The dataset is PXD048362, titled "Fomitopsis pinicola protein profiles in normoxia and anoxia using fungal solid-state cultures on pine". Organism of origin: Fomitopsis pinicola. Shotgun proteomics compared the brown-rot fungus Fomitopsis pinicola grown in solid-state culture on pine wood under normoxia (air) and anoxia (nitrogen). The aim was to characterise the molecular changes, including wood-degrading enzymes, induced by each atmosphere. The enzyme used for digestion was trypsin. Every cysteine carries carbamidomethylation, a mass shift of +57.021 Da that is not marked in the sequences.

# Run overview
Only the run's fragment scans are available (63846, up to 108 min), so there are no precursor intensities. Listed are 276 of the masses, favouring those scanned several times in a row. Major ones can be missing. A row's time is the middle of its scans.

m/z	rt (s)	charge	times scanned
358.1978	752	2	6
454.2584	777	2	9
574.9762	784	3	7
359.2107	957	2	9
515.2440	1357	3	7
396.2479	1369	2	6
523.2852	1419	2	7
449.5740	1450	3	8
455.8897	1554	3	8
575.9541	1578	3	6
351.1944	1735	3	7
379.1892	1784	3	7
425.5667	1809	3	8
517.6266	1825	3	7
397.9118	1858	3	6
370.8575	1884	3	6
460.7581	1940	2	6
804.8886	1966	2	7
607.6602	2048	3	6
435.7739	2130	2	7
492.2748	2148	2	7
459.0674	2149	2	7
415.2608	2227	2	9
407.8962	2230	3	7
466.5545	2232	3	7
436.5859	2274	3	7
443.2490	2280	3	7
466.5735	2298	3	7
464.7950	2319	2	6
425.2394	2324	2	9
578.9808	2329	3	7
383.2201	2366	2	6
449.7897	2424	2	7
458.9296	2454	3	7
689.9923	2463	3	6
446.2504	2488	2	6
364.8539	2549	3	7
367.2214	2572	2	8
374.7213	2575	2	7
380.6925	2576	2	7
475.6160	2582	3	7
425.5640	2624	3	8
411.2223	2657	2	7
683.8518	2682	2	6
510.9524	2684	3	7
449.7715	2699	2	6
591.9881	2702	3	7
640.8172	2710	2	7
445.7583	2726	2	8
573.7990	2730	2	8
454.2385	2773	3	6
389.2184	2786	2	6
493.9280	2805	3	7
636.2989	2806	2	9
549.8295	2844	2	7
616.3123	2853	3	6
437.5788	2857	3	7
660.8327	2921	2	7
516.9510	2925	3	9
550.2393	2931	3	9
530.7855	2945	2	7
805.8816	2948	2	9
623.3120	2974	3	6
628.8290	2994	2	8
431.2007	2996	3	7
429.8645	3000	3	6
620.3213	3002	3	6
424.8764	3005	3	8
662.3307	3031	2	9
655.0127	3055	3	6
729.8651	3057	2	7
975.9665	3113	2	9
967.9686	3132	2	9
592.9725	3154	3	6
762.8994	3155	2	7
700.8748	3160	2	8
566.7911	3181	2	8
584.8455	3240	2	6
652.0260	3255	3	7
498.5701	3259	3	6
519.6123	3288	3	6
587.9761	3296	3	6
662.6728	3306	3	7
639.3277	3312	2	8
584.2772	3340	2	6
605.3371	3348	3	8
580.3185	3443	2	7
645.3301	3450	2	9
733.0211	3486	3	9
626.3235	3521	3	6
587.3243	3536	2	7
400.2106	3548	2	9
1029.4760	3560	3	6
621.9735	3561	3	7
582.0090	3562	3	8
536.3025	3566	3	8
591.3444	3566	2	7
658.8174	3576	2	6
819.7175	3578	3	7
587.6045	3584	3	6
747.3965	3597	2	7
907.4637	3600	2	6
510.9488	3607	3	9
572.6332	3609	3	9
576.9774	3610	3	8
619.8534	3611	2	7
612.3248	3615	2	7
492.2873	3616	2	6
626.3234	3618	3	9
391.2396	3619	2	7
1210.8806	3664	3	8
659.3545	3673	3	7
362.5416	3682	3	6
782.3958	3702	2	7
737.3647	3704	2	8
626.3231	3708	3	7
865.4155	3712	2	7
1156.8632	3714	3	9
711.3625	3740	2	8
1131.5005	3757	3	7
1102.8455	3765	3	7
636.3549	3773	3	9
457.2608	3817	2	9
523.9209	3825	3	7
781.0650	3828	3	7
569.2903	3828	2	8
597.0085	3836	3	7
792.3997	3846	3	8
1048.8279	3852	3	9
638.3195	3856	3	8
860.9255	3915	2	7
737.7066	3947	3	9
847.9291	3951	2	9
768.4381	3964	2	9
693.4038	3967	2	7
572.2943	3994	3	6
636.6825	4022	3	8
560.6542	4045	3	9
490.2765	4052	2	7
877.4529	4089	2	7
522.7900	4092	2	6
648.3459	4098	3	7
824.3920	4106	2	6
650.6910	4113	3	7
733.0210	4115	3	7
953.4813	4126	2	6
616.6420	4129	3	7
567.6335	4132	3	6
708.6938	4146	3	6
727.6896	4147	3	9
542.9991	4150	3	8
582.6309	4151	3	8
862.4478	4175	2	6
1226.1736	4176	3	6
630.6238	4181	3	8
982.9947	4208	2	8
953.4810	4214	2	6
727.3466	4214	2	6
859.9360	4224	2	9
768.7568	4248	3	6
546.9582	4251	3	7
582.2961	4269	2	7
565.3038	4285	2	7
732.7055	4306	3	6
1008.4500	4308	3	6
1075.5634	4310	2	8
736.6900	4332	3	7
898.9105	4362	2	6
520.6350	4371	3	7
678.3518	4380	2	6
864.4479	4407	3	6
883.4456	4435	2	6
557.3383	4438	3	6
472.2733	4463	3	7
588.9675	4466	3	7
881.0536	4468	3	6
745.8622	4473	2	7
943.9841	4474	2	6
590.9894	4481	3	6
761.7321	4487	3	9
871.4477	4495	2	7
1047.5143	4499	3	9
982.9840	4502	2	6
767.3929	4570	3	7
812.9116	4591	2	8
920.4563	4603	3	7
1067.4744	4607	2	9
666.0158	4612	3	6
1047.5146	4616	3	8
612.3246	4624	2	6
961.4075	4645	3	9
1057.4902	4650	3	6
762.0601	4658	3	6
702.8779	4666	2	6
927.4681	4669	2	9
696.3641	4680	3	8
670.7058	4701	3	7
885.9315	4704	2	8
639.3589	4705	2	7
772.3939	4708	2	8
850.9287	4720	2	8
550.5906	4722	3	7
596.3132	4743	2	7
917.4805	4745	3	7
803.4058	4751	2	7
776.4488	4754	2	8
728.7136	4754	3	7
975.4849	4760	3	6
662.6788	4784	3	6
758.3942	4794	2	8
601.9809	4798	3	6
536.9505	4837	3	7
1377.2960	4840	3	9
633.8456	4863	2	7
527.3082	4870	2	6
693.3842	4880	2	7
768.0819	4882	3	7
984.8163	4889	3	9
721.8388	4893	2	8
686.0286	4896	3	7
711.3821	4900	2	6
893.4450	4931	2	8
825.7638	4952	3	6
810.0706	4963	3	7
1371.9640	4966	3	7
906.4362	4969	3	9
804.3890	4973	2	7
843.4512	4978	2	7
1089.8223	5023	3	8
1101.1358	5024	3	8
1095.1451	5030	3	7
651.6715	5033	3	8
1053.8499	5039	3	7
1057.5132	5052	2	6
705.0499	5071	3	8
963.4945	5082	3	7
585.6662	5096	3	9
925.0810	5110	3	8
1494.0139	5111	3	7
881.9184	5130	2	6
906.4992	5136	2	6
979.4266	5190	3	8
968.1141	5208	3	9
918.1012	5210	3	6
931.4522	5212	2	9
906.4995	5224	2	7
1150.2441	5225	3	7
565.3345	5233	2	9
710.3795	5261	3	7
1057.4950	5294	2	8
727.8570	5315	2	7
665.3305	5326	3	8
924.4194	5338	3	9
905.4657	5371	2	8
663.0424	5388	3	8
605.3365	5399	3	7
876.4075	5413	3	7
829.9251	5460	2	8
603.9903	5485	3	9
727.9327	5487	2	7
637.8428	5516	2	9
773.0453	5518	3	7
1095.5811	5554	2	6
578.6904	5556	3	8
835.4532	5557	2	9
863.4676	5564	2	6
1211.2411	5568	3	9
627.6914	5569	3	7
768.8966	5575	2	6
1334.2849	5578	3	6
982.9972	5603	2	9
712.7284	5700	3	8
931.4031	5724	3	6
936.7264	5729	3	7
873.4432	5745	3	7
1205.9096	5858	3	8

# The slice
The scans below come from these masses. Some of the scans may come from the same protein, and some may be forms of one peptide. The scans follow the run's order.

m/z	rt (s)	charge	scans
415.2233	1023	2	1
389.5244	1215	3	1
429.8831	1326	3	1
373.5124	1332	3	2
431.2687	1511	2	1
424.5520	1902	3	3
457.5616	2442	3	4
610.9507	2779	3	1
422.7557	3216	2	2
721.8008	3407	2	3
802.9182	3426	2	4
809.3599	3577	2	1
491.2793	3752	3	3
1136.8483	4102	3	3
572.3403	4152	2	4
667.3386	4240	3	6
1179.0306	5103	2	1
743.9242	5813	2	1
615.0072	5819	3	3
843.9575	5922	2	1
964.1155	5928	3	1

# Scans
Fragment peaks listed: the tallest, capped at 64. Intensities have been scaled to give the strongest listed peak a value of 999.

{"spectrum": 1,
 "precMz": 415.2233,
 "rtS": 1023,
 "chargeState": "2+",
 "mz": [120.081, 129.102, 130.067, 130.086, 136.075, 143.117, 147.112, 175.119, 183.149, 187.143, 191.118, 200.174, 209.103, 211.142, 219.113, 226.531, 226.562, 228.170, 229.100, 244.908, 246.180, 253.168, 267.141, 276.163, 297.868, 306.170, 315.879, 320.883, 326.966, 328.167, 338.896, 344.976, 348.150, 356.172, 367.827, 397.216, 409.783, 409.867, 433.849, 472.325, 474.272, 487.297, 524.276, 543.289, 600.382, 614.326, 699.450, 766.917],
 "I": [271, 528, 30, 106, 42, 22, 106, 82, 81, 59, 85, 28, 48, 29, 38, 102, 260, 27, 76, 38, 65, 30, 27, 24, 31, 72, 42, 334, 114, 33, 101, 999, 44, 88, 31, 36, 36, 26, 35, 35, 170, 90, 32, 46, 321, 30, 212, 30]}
Fragment matches: 147.112 [y(1)], 246.180 [y(2)], 474.272 [y(4)], 306.170 [y(5)^2+], 219.113 [b(2)], 356.172 [b(3)], 129.102 [y(1)-H2O], 130.086 [y(1)-NH3], 228.170 [y(2)-H2O], 191.118 [a(2)], 120.081 [Imm-F]
Interpretation: FAHPMVK
Confidence: 25%

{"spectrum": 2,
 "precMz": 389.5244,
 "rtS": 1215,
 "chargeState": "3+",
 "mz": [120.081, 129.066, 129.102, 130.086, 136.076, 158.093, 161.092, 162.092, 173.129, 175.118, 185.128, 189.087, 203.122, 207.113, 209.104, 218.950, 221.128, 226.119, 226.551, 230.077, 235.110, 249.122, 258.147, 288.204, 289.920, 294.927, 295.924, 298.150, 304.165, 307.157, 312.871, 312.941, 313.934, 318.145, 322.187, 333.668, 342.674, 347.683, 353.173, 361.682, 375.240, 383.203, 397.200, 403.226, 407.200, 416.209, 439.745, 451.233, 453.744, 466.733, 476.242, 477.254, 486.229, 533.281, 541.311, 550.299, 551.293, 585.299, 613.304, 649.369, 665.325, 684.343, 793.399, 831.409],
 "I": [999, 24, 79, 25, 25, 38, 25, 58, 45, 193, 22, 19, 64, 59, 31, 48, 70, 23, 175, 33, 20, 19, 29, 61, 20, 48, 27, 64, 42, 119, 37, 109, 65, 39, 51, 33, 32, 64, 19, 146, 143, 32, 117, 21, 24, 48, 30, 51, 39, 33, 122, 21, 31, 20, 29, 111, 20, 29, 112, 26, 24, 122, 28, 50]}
Fragment matches: 175.118 [y(1)], 304.165 [y(2)], 476.242 [y(4)], 613.304 [y(5)], 307.157 [y(5)^2+], 684.343 [y(6)], 342.674 [y(6)^2+], 831.409 [y(7)], 416.209 [y(7)^2+], 466.733 [y(8)^2+], 235.110 [b(2)], 158.093 [y(1)-NH3], 298.150 [y(5)-H2O^2+], 333.668 [y(6)-H2O^2+], 407.200 [y(7)-H2O^2+], 318.145 [b(3)-H2O], 207.113 [a(2)], 161.092 [int. ST-CO], 189.087 [int. ST], 209.104 [int. AH], 221.128 [int. TF-CO], 249.122 [int. TF], 120.081 [Imm-F]
Interpretation: FSTFAHTAER
Confidence: 99%

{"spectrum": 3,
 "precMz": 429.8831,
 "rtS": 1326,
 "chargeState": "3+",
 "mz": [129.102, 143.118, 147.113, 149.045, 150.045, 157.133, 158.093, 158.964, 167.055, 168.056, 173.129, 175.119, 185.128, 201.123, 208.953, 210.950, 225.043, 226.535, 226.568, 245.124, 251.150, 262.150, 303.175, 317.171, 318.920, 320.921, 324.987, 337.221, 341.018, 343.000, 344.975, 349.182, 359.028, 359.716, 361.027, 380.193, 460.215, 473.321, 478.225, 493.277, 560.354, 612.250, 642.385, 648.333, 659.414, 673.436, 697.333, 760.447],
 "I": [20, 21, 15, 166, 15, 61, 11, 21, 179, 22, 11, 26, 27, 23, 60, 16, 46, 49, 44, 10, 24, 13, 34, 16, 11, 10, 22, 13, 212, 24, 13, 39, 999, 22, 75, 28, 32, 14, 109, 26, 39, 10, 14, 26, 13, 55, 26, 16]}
Fragment matches: 175.119 [y(1)], 262.150 [y(2)], 349.182 [y(3)], 478.225 [y(4)], 648.333 [y(6)], 251.150 [b(2)], 380.193 [b(3)], 493.277 [b(4)], 697.333 [b(6)], 158.093 [y(1)-NH3], 245.124 [y(2)-NH3], 460.215 [y(4)-H2O]
Interpretation: LHEIM(+15.99)GIESSR
Confidence: 90%

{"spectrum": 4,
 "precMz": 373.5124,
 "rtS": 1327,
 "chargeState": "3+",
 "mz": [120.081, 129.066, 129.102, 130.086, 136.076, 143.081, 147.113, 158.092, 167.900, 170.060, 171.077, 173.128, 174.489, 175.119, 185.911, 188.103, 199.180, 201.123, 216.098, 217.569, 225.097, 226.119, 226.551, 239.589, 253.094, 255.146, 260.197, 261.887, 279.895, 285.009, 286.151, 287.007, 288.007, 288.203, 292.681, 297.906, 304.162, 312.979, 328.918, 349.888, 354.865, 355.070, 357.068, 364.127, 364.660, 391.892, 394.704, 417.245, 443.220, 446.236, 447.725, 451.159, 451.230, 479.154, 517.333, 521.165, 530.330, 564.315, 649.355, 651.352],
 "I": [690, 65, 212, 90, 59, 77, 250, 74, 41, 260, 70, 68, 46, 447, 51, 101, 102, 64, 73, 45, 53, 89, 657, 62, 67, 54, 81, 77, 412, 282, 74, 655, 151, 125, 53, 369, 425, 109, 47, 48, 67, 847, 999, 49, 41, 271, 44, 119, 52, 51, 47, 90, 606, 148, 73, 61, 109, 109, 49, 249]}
Fragment matches: 175.119 [y(1)], 304.162 [y(2)], 451.230 [y(3)], 226.119 [y(3)^2+], 564.315 [y(4)], 651.352 [y(5)], 394.704 [y(6)^2+], 216.098 [b(2)], 158.092 [y(1)-NH3], 286.151 [y(2)-H2O], 451.159 [b(4)-NH3], 188.103 [a(2)], 120.081 [Imm-F]
Interpretation: NTDHSLFER
Confidence: 99%

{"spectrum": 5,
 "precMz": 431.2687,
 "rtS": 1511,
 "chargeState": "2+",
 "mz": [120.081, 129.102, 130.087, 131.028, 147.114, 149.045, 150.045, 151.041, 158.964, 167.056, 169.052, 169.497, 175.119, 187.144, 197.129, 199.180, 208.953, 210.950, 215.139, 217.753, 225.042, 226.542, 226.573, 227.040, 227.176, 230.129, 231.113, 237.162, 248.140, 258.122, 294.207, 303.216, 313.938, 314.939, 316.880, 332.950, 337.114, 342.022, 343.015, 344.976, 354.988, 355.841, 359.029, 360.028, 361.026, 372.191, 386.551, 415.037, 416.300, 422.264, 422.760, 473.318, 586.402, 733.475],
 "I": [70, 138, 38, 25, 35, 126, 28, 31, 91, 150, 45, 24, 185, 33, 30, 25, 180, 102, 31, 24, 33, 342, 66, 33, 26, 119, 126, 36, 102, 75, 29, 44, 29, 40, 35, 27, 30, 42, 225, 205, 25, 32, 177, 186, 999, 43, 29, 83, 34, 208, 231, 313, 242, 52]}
Fragment matches: 175.119 [y(1)], 303.216 [y(2)], 416.300 [y(3)], 473.318 [y(4)], 237.162 [y(4)^2+], 586.402 [y(5)], 733.475 [y(6)], 258.122 [b(2)-H2O], 372.191 [b(3)-NH3], 248.140 [a(2)], 422.264 [prec-H2O^2+], 422.760 [prec-NH3^2+], 120.081 [Imm-F]
Interpretation: QFLGLKR
Confidence: 99%

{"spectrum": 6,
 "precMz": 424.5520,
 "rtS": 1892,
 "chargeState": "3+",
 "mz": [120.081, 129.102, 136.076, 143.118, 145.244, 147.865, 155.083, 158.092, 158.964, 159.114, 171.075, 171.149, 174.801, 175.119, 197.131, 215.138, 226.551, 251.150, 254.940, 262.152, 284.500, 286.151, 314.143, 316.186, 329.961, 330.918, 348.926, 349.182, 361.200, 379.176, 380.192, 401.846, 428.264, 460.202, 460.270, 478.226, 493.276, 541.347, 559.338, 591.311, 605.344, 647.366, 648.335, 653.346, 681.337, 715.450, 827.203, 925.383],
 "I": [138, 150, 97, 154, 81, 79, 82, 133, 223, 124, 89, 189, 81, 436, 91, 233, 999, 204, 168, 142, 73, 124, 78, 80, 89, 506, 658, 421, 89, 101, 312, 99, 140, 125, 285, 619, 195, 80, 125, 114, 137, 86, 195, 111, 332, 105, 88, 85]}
Against scan 3, the neutral mass is about 15.99 Da lighter. Shared peaks include scan 3's b(2), b(3), b(4), y(1), y(2), y(3), y(4) and y(6). Shifted by that mass: scan 3's b(6) to 681.337.
Fragment matches: 175.119 [y(1)], 262.152 [y(2)], 349.182 [y(3)], 478.226 [y(4)], 591.311 [y(5)], 648.335 [y(6)], 251.150 [b(2)], 380.192 [b(3)], 493.276 [b(4)], 681.337 [b(6)], 158.092 [y(1)-NH3], 653.346 [a(6)]
Interpretation: LHEIMGIESSR
Confidence: 99%

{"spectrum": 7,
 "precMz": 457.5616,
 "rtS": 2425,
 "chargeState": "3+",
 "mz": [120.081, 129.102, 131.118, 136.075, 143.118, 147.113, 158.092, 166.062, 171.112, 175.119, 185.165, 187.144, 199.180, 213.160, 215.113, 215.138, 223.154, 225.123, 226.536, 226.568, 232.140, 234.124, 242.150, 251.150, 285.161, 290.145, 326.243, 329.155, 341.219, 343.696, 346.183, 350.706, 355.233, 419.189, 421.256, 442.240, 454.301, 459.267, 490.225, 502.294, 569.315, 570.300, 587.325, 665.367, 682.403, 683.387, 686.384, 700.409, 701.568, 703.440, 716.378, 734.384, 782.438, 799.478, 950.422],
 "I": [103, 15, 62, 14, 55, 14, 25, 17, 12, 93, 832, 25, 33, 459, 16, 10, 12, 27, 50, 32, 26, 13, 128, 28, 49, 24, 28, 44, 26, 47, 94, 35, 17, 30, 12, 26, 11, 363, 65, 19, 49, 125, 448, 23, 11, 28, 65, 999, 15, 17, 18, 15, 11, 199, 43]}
Fragment matches: 175.119 [y(1)], 290.145 [y(2)], 419.189 [y(3)], 490.225 [y(4)], 950.422 [y(8)], 171.112 [b(2)], 421.256 [b(4)], 734.384 [b(7)], 158.092 [y(1)-NH3], 716.378 [b(7)-H2O], 143.118 [a(2)], 120.081 [Imm-F]
Interpretation: GLLHPDTFAEDR
Confidence: 90%
Probable second peptide in the scan: IVIQLNGR [z=2] - 213.160 [b(2)], 232.140 [y(2)], 326.243 [b(3)], 346.183 [y(3)], 454.301 [b(4)], 459.267 [y(4)], 587.325 [y(5)], 700.409 [y(6)], 799.478 [y(7)]

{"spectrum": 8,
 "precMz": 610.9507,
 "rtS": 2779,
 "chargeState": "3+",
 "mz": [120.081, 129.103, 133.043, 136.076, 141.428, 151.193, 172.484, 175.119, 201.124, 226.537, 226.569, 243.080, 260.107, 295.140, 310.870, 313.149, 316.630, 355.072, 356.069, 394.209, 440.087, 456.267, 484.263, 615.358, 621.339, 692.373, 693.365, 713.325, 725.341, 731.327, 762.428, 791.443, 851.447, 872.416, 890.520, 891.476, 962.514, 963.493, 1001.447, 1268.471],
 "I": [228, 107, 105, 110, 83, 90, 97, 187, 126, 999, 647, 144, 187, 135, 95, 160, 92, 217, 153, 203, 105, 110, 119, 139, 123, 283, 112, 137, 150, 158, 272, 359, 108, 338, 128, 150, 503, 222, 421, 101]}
Fragment matches: 175.119 [y(1)], 725.341 [y(5)], 872.416 [y(6)], 1001.447 [y(7)], 484.263 [b(5)], 731.327 [b(7)], 456.267 [a(5)], 120.081 [Imm-F], 133.043 [Imm-C(cam)], 136.076 [Imm-Y]
Interpretation: GRGNVCSVEFNCLYR
Confidence: 90%

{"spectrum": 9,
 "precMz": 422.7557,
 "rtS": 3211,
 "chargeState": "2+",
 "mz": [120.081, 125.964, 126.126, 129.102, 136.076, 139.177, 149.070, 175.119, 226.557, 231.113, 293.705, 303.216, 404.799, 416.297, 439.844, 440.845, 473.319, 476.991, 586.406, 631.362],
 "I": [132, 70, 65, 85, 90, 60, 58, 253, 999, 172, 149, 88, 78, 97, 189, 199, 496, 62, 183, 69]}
Compared with scan 5, this peptide measures about 17.03 Da lighter. Shared peaks include that scan's y(1), y(2), y(3), y(4) and y(5).
Fragment matches: 175.119 [y(1)], 303.216 [y(2)], 416.297 [y(3)], 473.319 [y(4)], 586.406 [y(5)], 293.705 [y(5)^2+], 231.113 [a(2)], 120.081 [Imm-F]
Interpretation: (-17.03)-QFLGLKR
Confidence: 99%

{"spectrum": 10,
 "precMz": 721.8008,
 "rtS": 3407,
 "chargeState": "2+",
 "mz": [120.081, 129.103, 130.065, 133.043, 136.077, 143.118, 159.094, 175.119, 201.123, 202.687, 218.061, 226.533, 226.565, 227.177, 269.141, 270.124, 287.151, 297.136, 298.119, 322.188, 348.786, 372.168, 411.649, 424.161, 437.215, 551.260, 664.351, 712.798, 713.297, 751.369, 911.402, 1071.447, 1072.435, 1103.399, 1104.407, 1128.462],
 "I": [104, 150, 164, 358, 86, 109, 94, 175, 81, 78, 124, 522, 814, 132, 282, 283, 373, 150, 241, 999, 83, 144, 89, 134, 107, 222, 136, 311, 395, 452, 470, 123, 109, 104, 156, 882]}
Fragment matches: 175.119 [y(1)], 322.188 [y(2)], 437.215 [y(3)], 551.260 [y(4)], 664.351 [y(5)], 751.369 [y(6)], 911.402 [y(7)], 1071.447 [y(8)], 1128.462 [y(9)], 372.168 [b(3)], 297.136 [b(2)-H2O], 298.119 [b(2)-NH3], 1103.399 [b(9)-H2O], 1104.407 [b(9)-NH3], 287.151 [a(2)], 712.798 [prec-H2O^2+], 713.297 [prec-NH3^2+], 201.123 [int. SL], 218.061 [int. GC], 120.081 [Imm-F], 133.043 [Imm-C(cam)], 159.094 [Imm-W]
Interpretation: QWGCCSLNDFR
Confidence: 99%

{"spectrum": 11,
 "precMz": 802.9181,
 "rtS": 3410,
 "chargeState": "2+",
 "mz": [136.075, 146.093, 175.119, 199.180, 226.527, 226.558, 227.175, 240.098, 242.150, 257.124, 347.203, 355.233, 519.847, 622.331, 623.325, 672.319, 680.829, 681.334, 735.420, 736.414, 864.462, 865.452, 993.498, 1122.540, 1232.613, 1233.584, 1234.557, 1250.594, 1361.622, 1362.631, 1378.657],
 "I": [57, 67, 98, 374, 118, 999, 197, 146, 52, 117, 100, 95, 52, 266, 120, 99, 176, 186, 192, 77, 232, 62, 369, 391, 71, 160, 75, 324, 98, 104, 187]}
Fragment matches: 175.119 [y(1)], 347.203 [y(3)], 622.331 [y(5)], 735.420 [y(6)], 864.462 [y(7)], 993.498 [y(8)], 1122.540 [y(9)], 1250.594 [y(10)], 1378.657 [y(11)], 227.175 [b(2)], 355.233 [b(3)], 1233.584 [y(10)-NH3], 1361.622 [y(11)-NH3], 680.829 [y(11)-H2O^2+], 199.180 [a(2)], 242.150 [int. IQ], 257.124 [int. QQ], 681.334 [y(11)-H2O^2+ 13C], 1362.631 [y(11)-NH3 13C]
Interpretation: IIQQEEEIFQTAR
Confidence: 99%

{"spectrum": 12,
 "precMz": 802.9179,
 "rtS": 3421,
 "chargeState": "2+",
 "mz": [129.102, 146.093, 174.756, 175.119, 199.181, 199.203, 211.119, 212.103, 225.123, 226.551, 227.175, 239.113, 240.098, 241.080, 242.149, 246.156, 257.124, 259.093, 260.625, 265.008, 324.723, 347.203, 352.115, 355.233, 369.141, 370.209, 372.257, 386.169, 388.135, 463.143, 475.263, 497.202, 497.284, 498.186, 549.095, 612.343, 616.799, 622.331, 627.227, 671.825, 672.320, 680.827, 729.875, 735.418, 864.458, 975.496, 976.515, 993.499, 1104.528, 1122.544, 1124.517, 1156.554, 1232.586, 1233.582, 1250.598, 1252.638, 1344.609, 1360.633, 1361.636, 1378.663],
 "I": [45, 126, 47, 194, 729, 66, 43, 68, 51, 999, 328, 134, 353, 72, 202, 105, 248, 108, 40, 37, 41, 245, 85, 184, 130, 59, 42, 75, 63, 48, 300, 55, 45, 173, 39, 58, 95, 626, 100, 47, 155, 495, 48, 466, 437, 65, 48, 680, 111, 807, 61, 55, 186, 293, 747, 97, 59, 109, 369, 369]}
Same precursor as scan 11 and at about the same time. Recurring here: scan 11's y(3), y(5), y(6), y(7), y(8), y(9), y(10) and y(11).
Fragment matches: 175.119 [y(1)], 246.156 [y(2)], 347.203 [y(3)], 475.263 [y(4)], 622.331 [y(5)], 735.418 [y(6)], 864.458 [y(7)], 993.499 [y(8)], 1122.544 [y(9)], 1250.598 [y(10)], 1378.663 [y(11)], 227.175 [b(2)], 355.233 [b(3)], 975.496 [y(8)-H2O], 1104.528 [y(9)-H2O], 1232.586 [y(10)-H2O], 1233.582 [y(10)-NH3], 616.799 [y(10)-H2O^2+], 1361.636 [y(11)-NH3], 680.827 [y(11)-H2O^2+], 199.181 [a(2)], 241.080 [int. EE-H2O], 242.149 [int. IQ], 257.124 [int. QQ], 259.093 [int. EE], 370.209 [int. IQQ], 386.169 [int. QQE], 388.135 [int. EEE]
Interpretation: IIQQEEEIFQTAR
Confidence: 99%

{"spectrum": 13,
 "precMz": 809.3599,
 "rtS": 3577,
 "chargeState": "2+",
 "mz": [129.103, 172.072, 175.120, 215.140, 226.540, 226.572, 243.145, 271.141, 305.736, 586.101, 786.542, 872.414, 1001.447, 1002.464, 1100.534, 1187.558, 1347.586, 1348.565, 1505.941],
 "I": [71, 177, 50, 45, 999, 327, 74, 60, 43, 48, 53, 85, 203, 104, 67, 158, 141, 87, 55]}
Relative to scan 8, the neutral mass is about 213.13 Da lighter. The peaks in common include scan 8's y(1), y(6) and y(7). Moved by the same mass: scan 8's b(5) to 271.141 (b(3) here).
Fragment matches: 175.120 [y(1)], 872.414 [y(6)], 1001.447 [y(7)], 1100.534 [y(8)], 1187.558 [y(9)], 1347.586 [y(10)], 172.072 [b(2)], 271.141 [b(3)], 243.145 [a(3)]
Interpretation: GNVCSVEFNCLYR
Confidence: 99%

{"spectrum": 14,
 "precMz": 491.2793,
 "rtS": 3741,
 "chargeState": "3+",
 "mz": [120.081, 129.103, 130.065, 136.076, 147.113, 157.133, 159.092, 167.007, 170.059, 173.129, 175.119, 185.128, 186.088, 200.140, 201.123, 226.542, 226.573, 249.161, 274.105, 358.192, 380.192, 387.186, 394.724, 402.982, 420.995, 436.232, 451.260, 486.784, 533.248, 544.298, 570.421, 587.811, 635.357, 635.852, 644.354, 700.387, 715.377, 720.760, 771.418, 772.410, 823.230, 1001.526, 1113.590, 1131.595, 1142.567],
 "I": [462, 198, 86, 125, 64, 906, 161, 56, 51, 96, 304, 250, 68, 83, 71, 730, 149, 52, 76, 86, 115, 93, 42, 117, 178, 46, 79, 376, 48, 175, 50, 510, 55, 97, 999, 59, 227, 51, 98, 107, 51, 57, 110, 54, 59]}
Fragment matches: 175.119 [y(1)], 394.724 [y(7)^2+], 451.260 [y(8)^2+], 486.784 [y(9)^2+], 544.298 [y(10)^2+], 587.811 [y(11)^2+], 644.354 [y(12)^2+], 185.128 [b(2)], 771.418 [y(7)-NH3], 635.357 [y(12)-H2O^2+], 157.133 [a(2)], 173.129 [int. LS-CO], 201.123 [int. LS], 274.105 [int. SDA], 387.186 [int. LSDA]
Interpretation: AILSDAIALTRGDR
Confidence: 99%

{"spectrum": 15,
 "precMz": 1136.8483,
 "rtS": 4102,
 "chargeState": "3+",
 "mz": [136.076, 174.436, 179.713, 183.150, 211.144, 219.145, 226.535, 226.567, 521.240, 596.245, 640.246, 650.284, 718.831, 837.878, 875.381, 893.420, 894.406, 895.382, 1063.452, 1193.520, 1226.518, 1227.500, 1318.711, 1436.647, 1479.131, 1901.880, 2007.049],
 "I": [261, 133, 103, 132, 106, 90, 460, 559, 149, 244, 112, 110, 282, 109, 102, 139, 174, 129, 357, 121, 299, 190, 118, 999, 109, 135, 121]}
Fragment matches: 521.240 [y(4)], 650.284 [y(5)], 1063.452 [y(9)], 1226.518 [y(10)], 1436.647 [y(12)], 718.831 [y(12)^2+], 596.245 [b(5)], 893.420 [b(8)], 183.150 [int. PL-CO], 211.144 [int. PL], 136.076 [Imm-Y]
Interpretation: TNHENPSINETSSYVDLAPLYGNNQEMQDK
Confidence: 90%

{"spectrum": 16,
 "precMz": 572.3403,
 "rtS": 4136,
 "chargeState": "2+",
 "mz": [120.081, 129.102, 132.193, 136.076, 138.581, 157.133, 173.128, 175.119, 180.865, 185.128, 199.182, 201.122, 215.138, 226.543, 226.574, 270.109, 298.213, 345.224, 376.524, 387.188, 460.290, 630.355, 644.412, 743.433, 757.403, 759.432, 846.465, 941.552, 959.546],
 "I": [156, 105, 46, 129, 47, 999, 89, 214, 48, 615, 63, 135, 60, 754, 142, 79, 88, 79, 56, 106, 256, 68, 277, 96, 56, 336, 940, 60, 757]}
Fragment matches: 175.119 [y(1)], 460.290 [y(4)], 644.412 [y(6)], 759.432 [y(7)], 846.465 [y(8)], 959.546 [y(9)], 185.128 [b(2)], 298.213 [b(3)], 941.552 [y(9)-H2O], 157.133 [a(2)], 173.128 [int. LS-CO], 201.122 [int. LS], 215.138 [int. LT], 387.188 [int. LSDA]
Interpretation: AILSDAIALTR
Confidence: 99%

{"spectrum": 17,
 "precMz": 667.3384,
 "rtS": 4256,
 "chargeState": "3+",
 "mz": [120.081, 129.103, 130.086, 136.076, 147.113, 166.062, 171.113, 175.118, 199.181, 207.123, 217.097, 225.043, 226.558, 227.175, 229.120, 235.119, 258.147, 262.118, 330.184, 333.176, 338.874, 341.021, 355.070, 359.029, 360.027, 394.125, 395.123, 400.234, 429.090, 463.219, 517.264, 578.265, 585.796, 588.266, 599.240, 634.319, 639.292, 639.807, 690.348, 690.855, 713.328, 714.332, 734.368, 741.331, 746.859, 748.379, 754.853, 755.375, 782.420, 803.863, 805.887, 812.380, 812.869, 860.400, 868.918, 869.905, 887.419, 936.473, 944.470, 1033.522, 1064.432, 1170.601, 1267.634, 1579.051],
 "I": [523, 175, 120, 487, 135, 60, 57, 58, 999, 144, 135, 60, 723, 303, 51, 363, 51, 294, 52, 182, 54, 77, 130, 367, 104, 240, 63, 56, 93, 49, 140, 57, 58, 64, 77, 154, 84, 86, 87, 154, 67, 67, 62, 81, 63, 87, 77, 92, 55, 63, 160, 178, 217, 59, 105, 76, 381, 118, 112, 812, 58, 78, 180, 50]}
Fragment matches: 147.113 [y(1)], 333.176 [y(3)], 936.473 [y(8)], 1033.522 [y(9)], 517.264 [y(9)^2+], 1170.601 [y(10)], 585.796 [y(10)^2+], 1267.634 [y(11)], 634.319 [y(11)^2+], 690.855 [y(12)^2+], 748.379 [y(13)^2+], 805.887 [y(14)^2+], 887.419 [y(15)^2+], 227.175 [b(2)], 129.103 [y(1)-H2O], 130.086 [y(1)-NH3], 258.147 [y(2)-H2O], 199.181 [a(2)], 171.113 [int. IG], 207.123 [int. PH-CO], 229.120 [int. DL], 235.119 [int. PH], 394.125 [int. YDD], 463.219 [int. YIGE], 588.266 [int. PPETY], 136.076 [Imm-Y]
Interpretation: LLYDDLPHPPETYIGEK
Confidence: 99%

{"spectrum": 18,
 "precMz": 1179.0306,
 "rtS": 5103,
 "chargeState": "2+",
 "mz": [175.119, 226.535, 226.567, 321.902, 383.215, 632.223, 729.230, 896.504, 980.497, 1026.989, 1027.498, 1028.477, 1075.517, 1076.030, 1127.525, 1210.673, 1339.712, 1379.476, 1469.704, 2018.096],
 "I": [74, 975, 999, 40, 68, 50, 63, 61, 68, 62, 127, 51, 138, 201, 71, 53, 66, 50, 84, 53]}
Fragment matches: 175.119 [y(1)], 383.215 [y(3)], 896.504 [y(8)], 1210.673 [y(11)], 1339.712 [y(12)], 632.223 [b(5)], 729.230 [b(6)-H2O]
Interpretation: (-17.03)-QFDEEDAAEESNISAELIAHR
Confidence: 90%

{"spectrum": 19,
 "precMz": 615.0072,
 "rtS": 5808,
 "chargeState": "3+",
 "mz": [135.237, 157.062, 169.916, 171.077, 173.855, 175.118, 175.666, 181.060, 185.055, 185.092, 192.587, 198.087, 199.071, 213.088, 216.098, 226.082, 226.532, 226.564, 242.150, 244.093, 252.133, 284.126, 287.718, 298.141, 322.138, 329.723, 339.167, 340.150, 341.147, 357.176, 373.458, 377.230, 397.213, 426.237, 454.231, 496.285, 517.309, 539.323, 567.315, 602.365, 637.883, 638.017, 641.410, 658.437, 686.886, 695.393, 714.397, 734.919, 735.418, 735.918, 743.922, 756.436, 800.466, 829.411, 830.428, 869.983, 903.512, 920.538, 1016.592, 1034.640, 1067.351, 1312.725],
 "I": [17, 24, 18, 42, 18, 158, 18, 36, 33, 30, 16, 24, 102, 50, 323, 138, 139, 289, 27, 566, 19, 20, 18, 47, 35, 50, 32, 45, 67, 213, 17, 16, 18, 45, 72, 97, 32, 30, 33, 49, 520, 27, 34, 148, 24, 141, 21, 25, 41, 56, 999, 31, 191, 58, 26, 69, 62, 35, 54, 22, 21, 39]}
Fragment matches: 175.118 [y(1)], 658.437 [y(5)], 329.723 [y(5)^2+], 920.538 [y(7)], 517.309 [y(8)^2+], 602.365 [y(10)^2+], 637.883 [y(11)^2+], 695.393 [y(12)^2+], 743.922 [y(13)^2+], 496.285 [y(13)^3+], 800.466 [y(14)^2+], 244.093 [b(2)], 357.176 [b(3)], 454.231 [b(4)], 641.410 [y(5)-NH3], 756.436 [y(6)-NH3], 903.512 [y(7)-NH3], 1016.592 [y(8)-NH3], 686.886 [y(12)-NH3^2+], 734.919 [y(13)-H2O^2+], 735.418 [y(13)-NH3^2+], 226.082 [b(2)-H2O], 339.167 [b(3)-H2O], 340.150 [b(3)-NH3], 216.098 [a(2)], 426.237 [a(4)], 185.092 [int. PD-CO], 213.088 [int. PD], 242.150 [int. AGL], 284.126 [int. PDA], 341.147 [int. PDAG], 567.315 [int. PDAGLI], 735.918 [y(13)-NH3^2+ 13C]
Interpretation: NELPDAGLIFDTLLRR
Confidence: 99%

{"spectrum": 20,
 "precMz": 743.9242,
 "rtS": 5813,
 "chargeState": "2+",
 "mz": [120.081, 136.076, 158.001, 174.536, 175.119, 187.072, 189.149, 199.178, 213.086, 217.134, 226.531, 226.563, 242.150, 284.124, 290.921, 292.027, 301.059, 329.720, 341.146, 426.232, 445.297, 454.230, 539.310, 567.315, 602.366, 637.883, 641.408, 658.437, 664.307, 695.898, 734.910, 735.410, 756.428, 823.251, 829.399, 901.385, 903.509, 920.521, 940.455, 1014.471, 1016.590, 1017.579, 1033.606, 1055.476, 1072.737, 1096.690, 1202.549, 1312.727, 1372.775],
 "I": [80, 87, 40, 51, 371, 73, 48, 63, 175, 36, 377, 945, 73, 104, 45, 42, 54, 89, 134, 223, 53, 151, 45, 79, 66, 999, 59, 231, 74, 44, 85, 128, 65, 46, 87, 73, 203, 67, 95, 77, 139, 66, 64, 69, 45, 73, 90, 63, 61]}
Compared with scan 19, this peptide measures about 356.17 Da lighter. The peaks in common include that scan's y(1), y(5), y(10)^2+ and y(11)^2+.
Fragment matches: 175.119 [y(1)], 658.437 [y(5)], 602.366 [y(10)^2+], 637.883 [y(11)^2+], 213.086 [b(2)], 284.124 [b(3)], 341.146 [b(4)], 454.230 [b(5)], 567.315 [b(6)], 1312.727 [b(12)], 641.408 [y(5)-NH3], 903.509 [y(7)-NH3], 1016.590 [y(8)-NH3], 426.232 [a(5)], 735.410 [prec-NH3^2+], 187.072 [int. DA], 242.150 [int. AGL], 120.081 [Imm-F]
Interpretation: PDAGLIFDTLLRR
Confidence: 99%

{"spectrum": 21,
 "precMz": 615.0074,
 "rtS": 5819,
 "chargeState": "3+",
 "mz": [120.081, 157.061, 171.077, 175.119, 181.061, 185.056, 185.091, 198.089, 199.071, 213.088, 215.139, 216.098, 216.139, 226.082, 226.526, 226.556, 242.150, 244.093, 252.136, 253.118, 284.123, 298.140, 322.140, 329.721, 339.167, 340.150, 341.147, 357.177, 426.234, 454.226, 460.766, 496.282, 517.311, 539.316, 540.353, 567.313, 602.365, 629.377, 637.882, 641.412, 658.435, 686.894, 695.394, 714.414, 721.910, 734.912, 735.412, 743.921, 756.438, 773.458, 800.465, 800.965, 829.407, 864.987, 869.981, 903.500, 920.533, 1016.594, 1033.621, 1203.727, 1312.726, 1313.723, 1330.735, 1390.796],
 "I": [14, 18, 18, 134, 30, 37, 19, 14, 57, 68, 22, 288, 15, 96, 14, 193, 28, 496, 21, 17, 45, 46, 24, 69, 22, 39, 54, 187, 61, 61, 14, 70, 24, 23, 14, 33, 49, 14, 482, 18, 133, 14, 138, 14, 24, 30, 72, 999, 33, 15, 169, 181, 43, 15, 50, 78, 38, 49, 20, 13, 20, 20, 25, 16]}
Same precursor as scan 19 and at about the same time. Recurring here: that scan's y(7), y(8)^2+, y(10)^2+, y(11)^2+, y(12)^2+, y(13)^2+, y(13)^3+ and y(14)^2+.
Fragment matches: 175.119 [y(1)], 658.435 [y(5)], 329.721 [y(5)^2+], 773.458 [y(6)], 920.533 [y(7)], 460.766 [y(7)^2+], 1033.621 [y(8)], 517.311 [y(8)^2+], 1203.727 [y(10)], 602.365 [y(10)^2+], 637.882 [y(11)^2+], 695.394 [y(12)^2+], 743.921 [y(13)^2+], 496.282 [y(13)^3+], 800.465 [y(14)^2+], 864.987 [y(15)^2+], 244.093 [b(2)], 357.177 [b(3)], 454.226 [b(4)], 641.412 [y(5)-NH3], 756.438 [y(6)-NH3], 903.500 [y(7)-NH3], 1016.594 [y(8)-NH3], 734.912 [y(13)-H2O^2+], 735.412 [y(13)-NH3^2+], 226.082 [b(2)-H2O], 339.167 [b(3)-H2O], 340.150 [b(3)-NH3], 216.098 [a(2)], 426.234 [a(4)], 185.091 [int. PD-CO], 213.088 [int. PD], 215.139 [int. TL], 242.150 [int. AGL], 284.123 [int. PDA], 341.147 [int. PDAG], 567.313 [int. PDAGLI], 120.081 [Imm-F], 800.965 [y(14)^2+ 13C]
Interpretation: NELPDAGLIFDTLLRR
Confidence: 99%

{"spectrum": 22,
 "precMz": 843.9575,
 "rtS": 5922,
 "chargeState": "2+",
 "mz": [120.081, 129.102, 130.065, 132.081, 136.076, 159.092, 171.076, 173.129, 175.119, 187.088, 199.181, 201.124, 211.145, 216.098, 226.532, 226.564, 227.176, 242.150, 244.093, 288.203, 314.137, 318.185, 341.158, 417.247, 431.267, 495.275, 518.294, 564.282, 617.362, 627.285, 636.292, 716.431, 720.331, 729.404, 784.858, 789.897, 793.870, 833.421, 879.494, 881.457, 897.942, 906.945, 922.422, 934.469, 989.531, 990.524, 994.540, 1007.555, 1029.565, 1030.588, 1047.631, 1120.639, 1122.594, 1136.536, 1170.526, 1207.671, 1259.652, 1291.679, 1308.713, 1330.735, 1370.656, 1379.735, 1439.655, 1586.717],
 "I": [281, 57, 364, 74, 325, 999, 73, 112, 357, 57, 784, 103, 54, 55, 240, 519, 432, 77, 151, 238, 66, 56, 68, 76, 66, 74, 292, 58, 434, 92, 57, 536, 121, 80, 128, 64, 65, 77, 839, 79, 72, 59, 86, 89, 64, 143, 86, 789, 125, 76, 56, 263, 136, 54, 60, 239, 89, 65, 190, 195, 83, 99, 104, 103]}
Compared with scan 21, this peptide measures about 156.10 Da lighter. The peaks in common include that scan's b(2) and y(1). Moved by the same mass: scan 21's y(6) to 617.362 (y(5) here).
Fragment matches: 175.119 [y(1)], 288.203 [y(2)], 617.362 [y(5)], 1330.735 [y(12)], 244.093 [b(2)], 1030.588 [y(9)-NH3], 216.098 [a(2)], 120.081 [Imm-F]
Interpretation: NELPDAGLIFDTLLR
Confidence: 90%

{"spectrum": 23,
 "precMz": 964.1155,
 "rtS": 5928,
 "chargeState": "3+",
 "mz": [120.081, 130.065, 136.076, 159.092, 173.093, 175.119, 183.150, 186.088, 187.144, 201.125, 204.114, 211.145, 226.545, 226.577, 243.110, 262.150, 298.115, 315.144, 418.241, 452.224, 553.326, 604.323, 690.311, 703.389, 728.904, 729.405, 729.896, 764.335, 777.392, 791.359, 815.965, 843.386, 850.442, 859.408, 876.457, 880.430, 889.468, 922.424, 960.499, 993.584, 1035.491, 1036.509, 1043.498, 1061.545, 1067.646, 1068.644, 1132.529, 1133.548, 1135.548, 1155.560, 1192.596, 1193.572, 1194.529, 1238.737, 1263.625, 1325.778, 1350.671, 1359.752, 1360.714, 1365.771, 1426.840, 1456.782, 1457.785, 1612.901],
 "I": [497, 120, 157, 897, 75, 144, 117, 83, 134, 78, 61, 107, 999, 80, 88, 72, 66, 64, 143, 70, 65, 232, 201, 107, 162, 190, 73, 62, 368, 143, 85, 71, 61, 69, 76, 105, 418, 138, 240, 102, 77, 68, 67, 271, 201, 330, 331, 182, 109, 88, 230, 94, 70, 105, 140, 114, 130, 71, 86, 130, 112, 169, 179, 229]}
Fragment matches: 690.311 [y(6)], 791.359 [y(7)], 1035.491 [y(9)], 1132.529 [y(10)], 187.144 [a(2)], 120.081 [Imm-F], 159.092 [Imm-W]
Interpretation: TLPEQFSADSTFTWFPLMTPEAMDK
Confidence: 60%

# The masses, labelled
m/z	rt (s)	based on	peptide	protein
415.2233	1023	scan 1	FAHPMVK (only a guess)	PRT1, if the peptide is right
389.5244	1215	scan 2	FSTFAHTAER	Linoleate diol synthase (S8FQU7)
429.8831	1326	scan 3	LHEIM(+15.99)GIESSR	Linoleate diol synthase (S8FQU7)
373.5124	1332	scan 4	NTDHSLFER	Linoleate diol synthase (S8FQU7)
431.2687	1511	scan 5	QFLGLKR	Linoleate diol synthase (S8FQU7)
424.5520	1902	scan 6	LHEIMGIESSR	Linoleate diol synthase (S8FQU7)
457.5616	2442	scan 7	GLLHPDTFAEDR	Linoleate diol synthase (S8FQU7)
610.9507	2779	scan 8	GRGNVCSVEFNCLYR	Linoleate diol synthase (S8FQU7)
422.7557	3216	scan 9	(-17.03)-QFLGLKR	Linoleate diol synthase (S8FQU7)
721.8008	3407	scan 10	QWGCCSLNDFR	Linoleate diol synthase (S8FQU7)
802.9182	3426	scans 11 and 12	IIQQEEEIFQTAR	Linoleate diol synthase (S8FQU7)
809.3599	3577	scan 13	GNVCSVEFNCLYR	Linoleate diol synthase (S8FQU7)
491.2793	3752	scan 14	AILSDAIALTRGDR	Linoleate diol synthase (S8FQU7)
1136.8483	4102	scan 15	TNHENPSINETSSYVDLAPLYGNNQEMQDK	Linoleate diol synthase (S8FQU7)
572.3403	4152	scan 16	AILSDAIALTR	Linoleate diol synthase (S8FQU7)
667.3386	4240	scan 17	LLYDDLPHPPETYIGEK	Linoleate diol synthase (S8FQU7)
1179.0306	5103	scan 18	(-17.03)-QFDEEDAAEESNISAELIAHR	PRT1
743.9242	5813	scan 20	PDAGLIFDTLLRR	Linoleate diol synthase (S8FQU7)
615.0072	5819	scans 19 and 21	NELPDAGLIFDTLLRR	Linoleate diol synthase (S8FQU7)
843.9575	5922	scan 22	NELPDAGLIFDTLLR	Linoleate diol synthase (S8FQU7)
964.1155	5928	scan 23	TLPEQFSADSTFTWFPLMTPEAMDK (uncertain)	Linoleate diol synthase (S8FQU7), if the peptide is right

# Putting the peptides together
- Scans 2, 3, 4, 5, 6, 7, 8, 9, 10, 11, 12, 13, 14, 15, 16, 17, 19, 20, 21 and 22: 16 peptides of Linoleate diol synthase (FOMPIDRAFT_99109, S8FQU7, Fomitopsis schrenkii). These scans cover residues 4-13, 97-113, 151-166, 194-223, 231-242, 294-306, 345-368, 463-491 and 547-560 of its 1055 residues. Scan 23 may belong here too.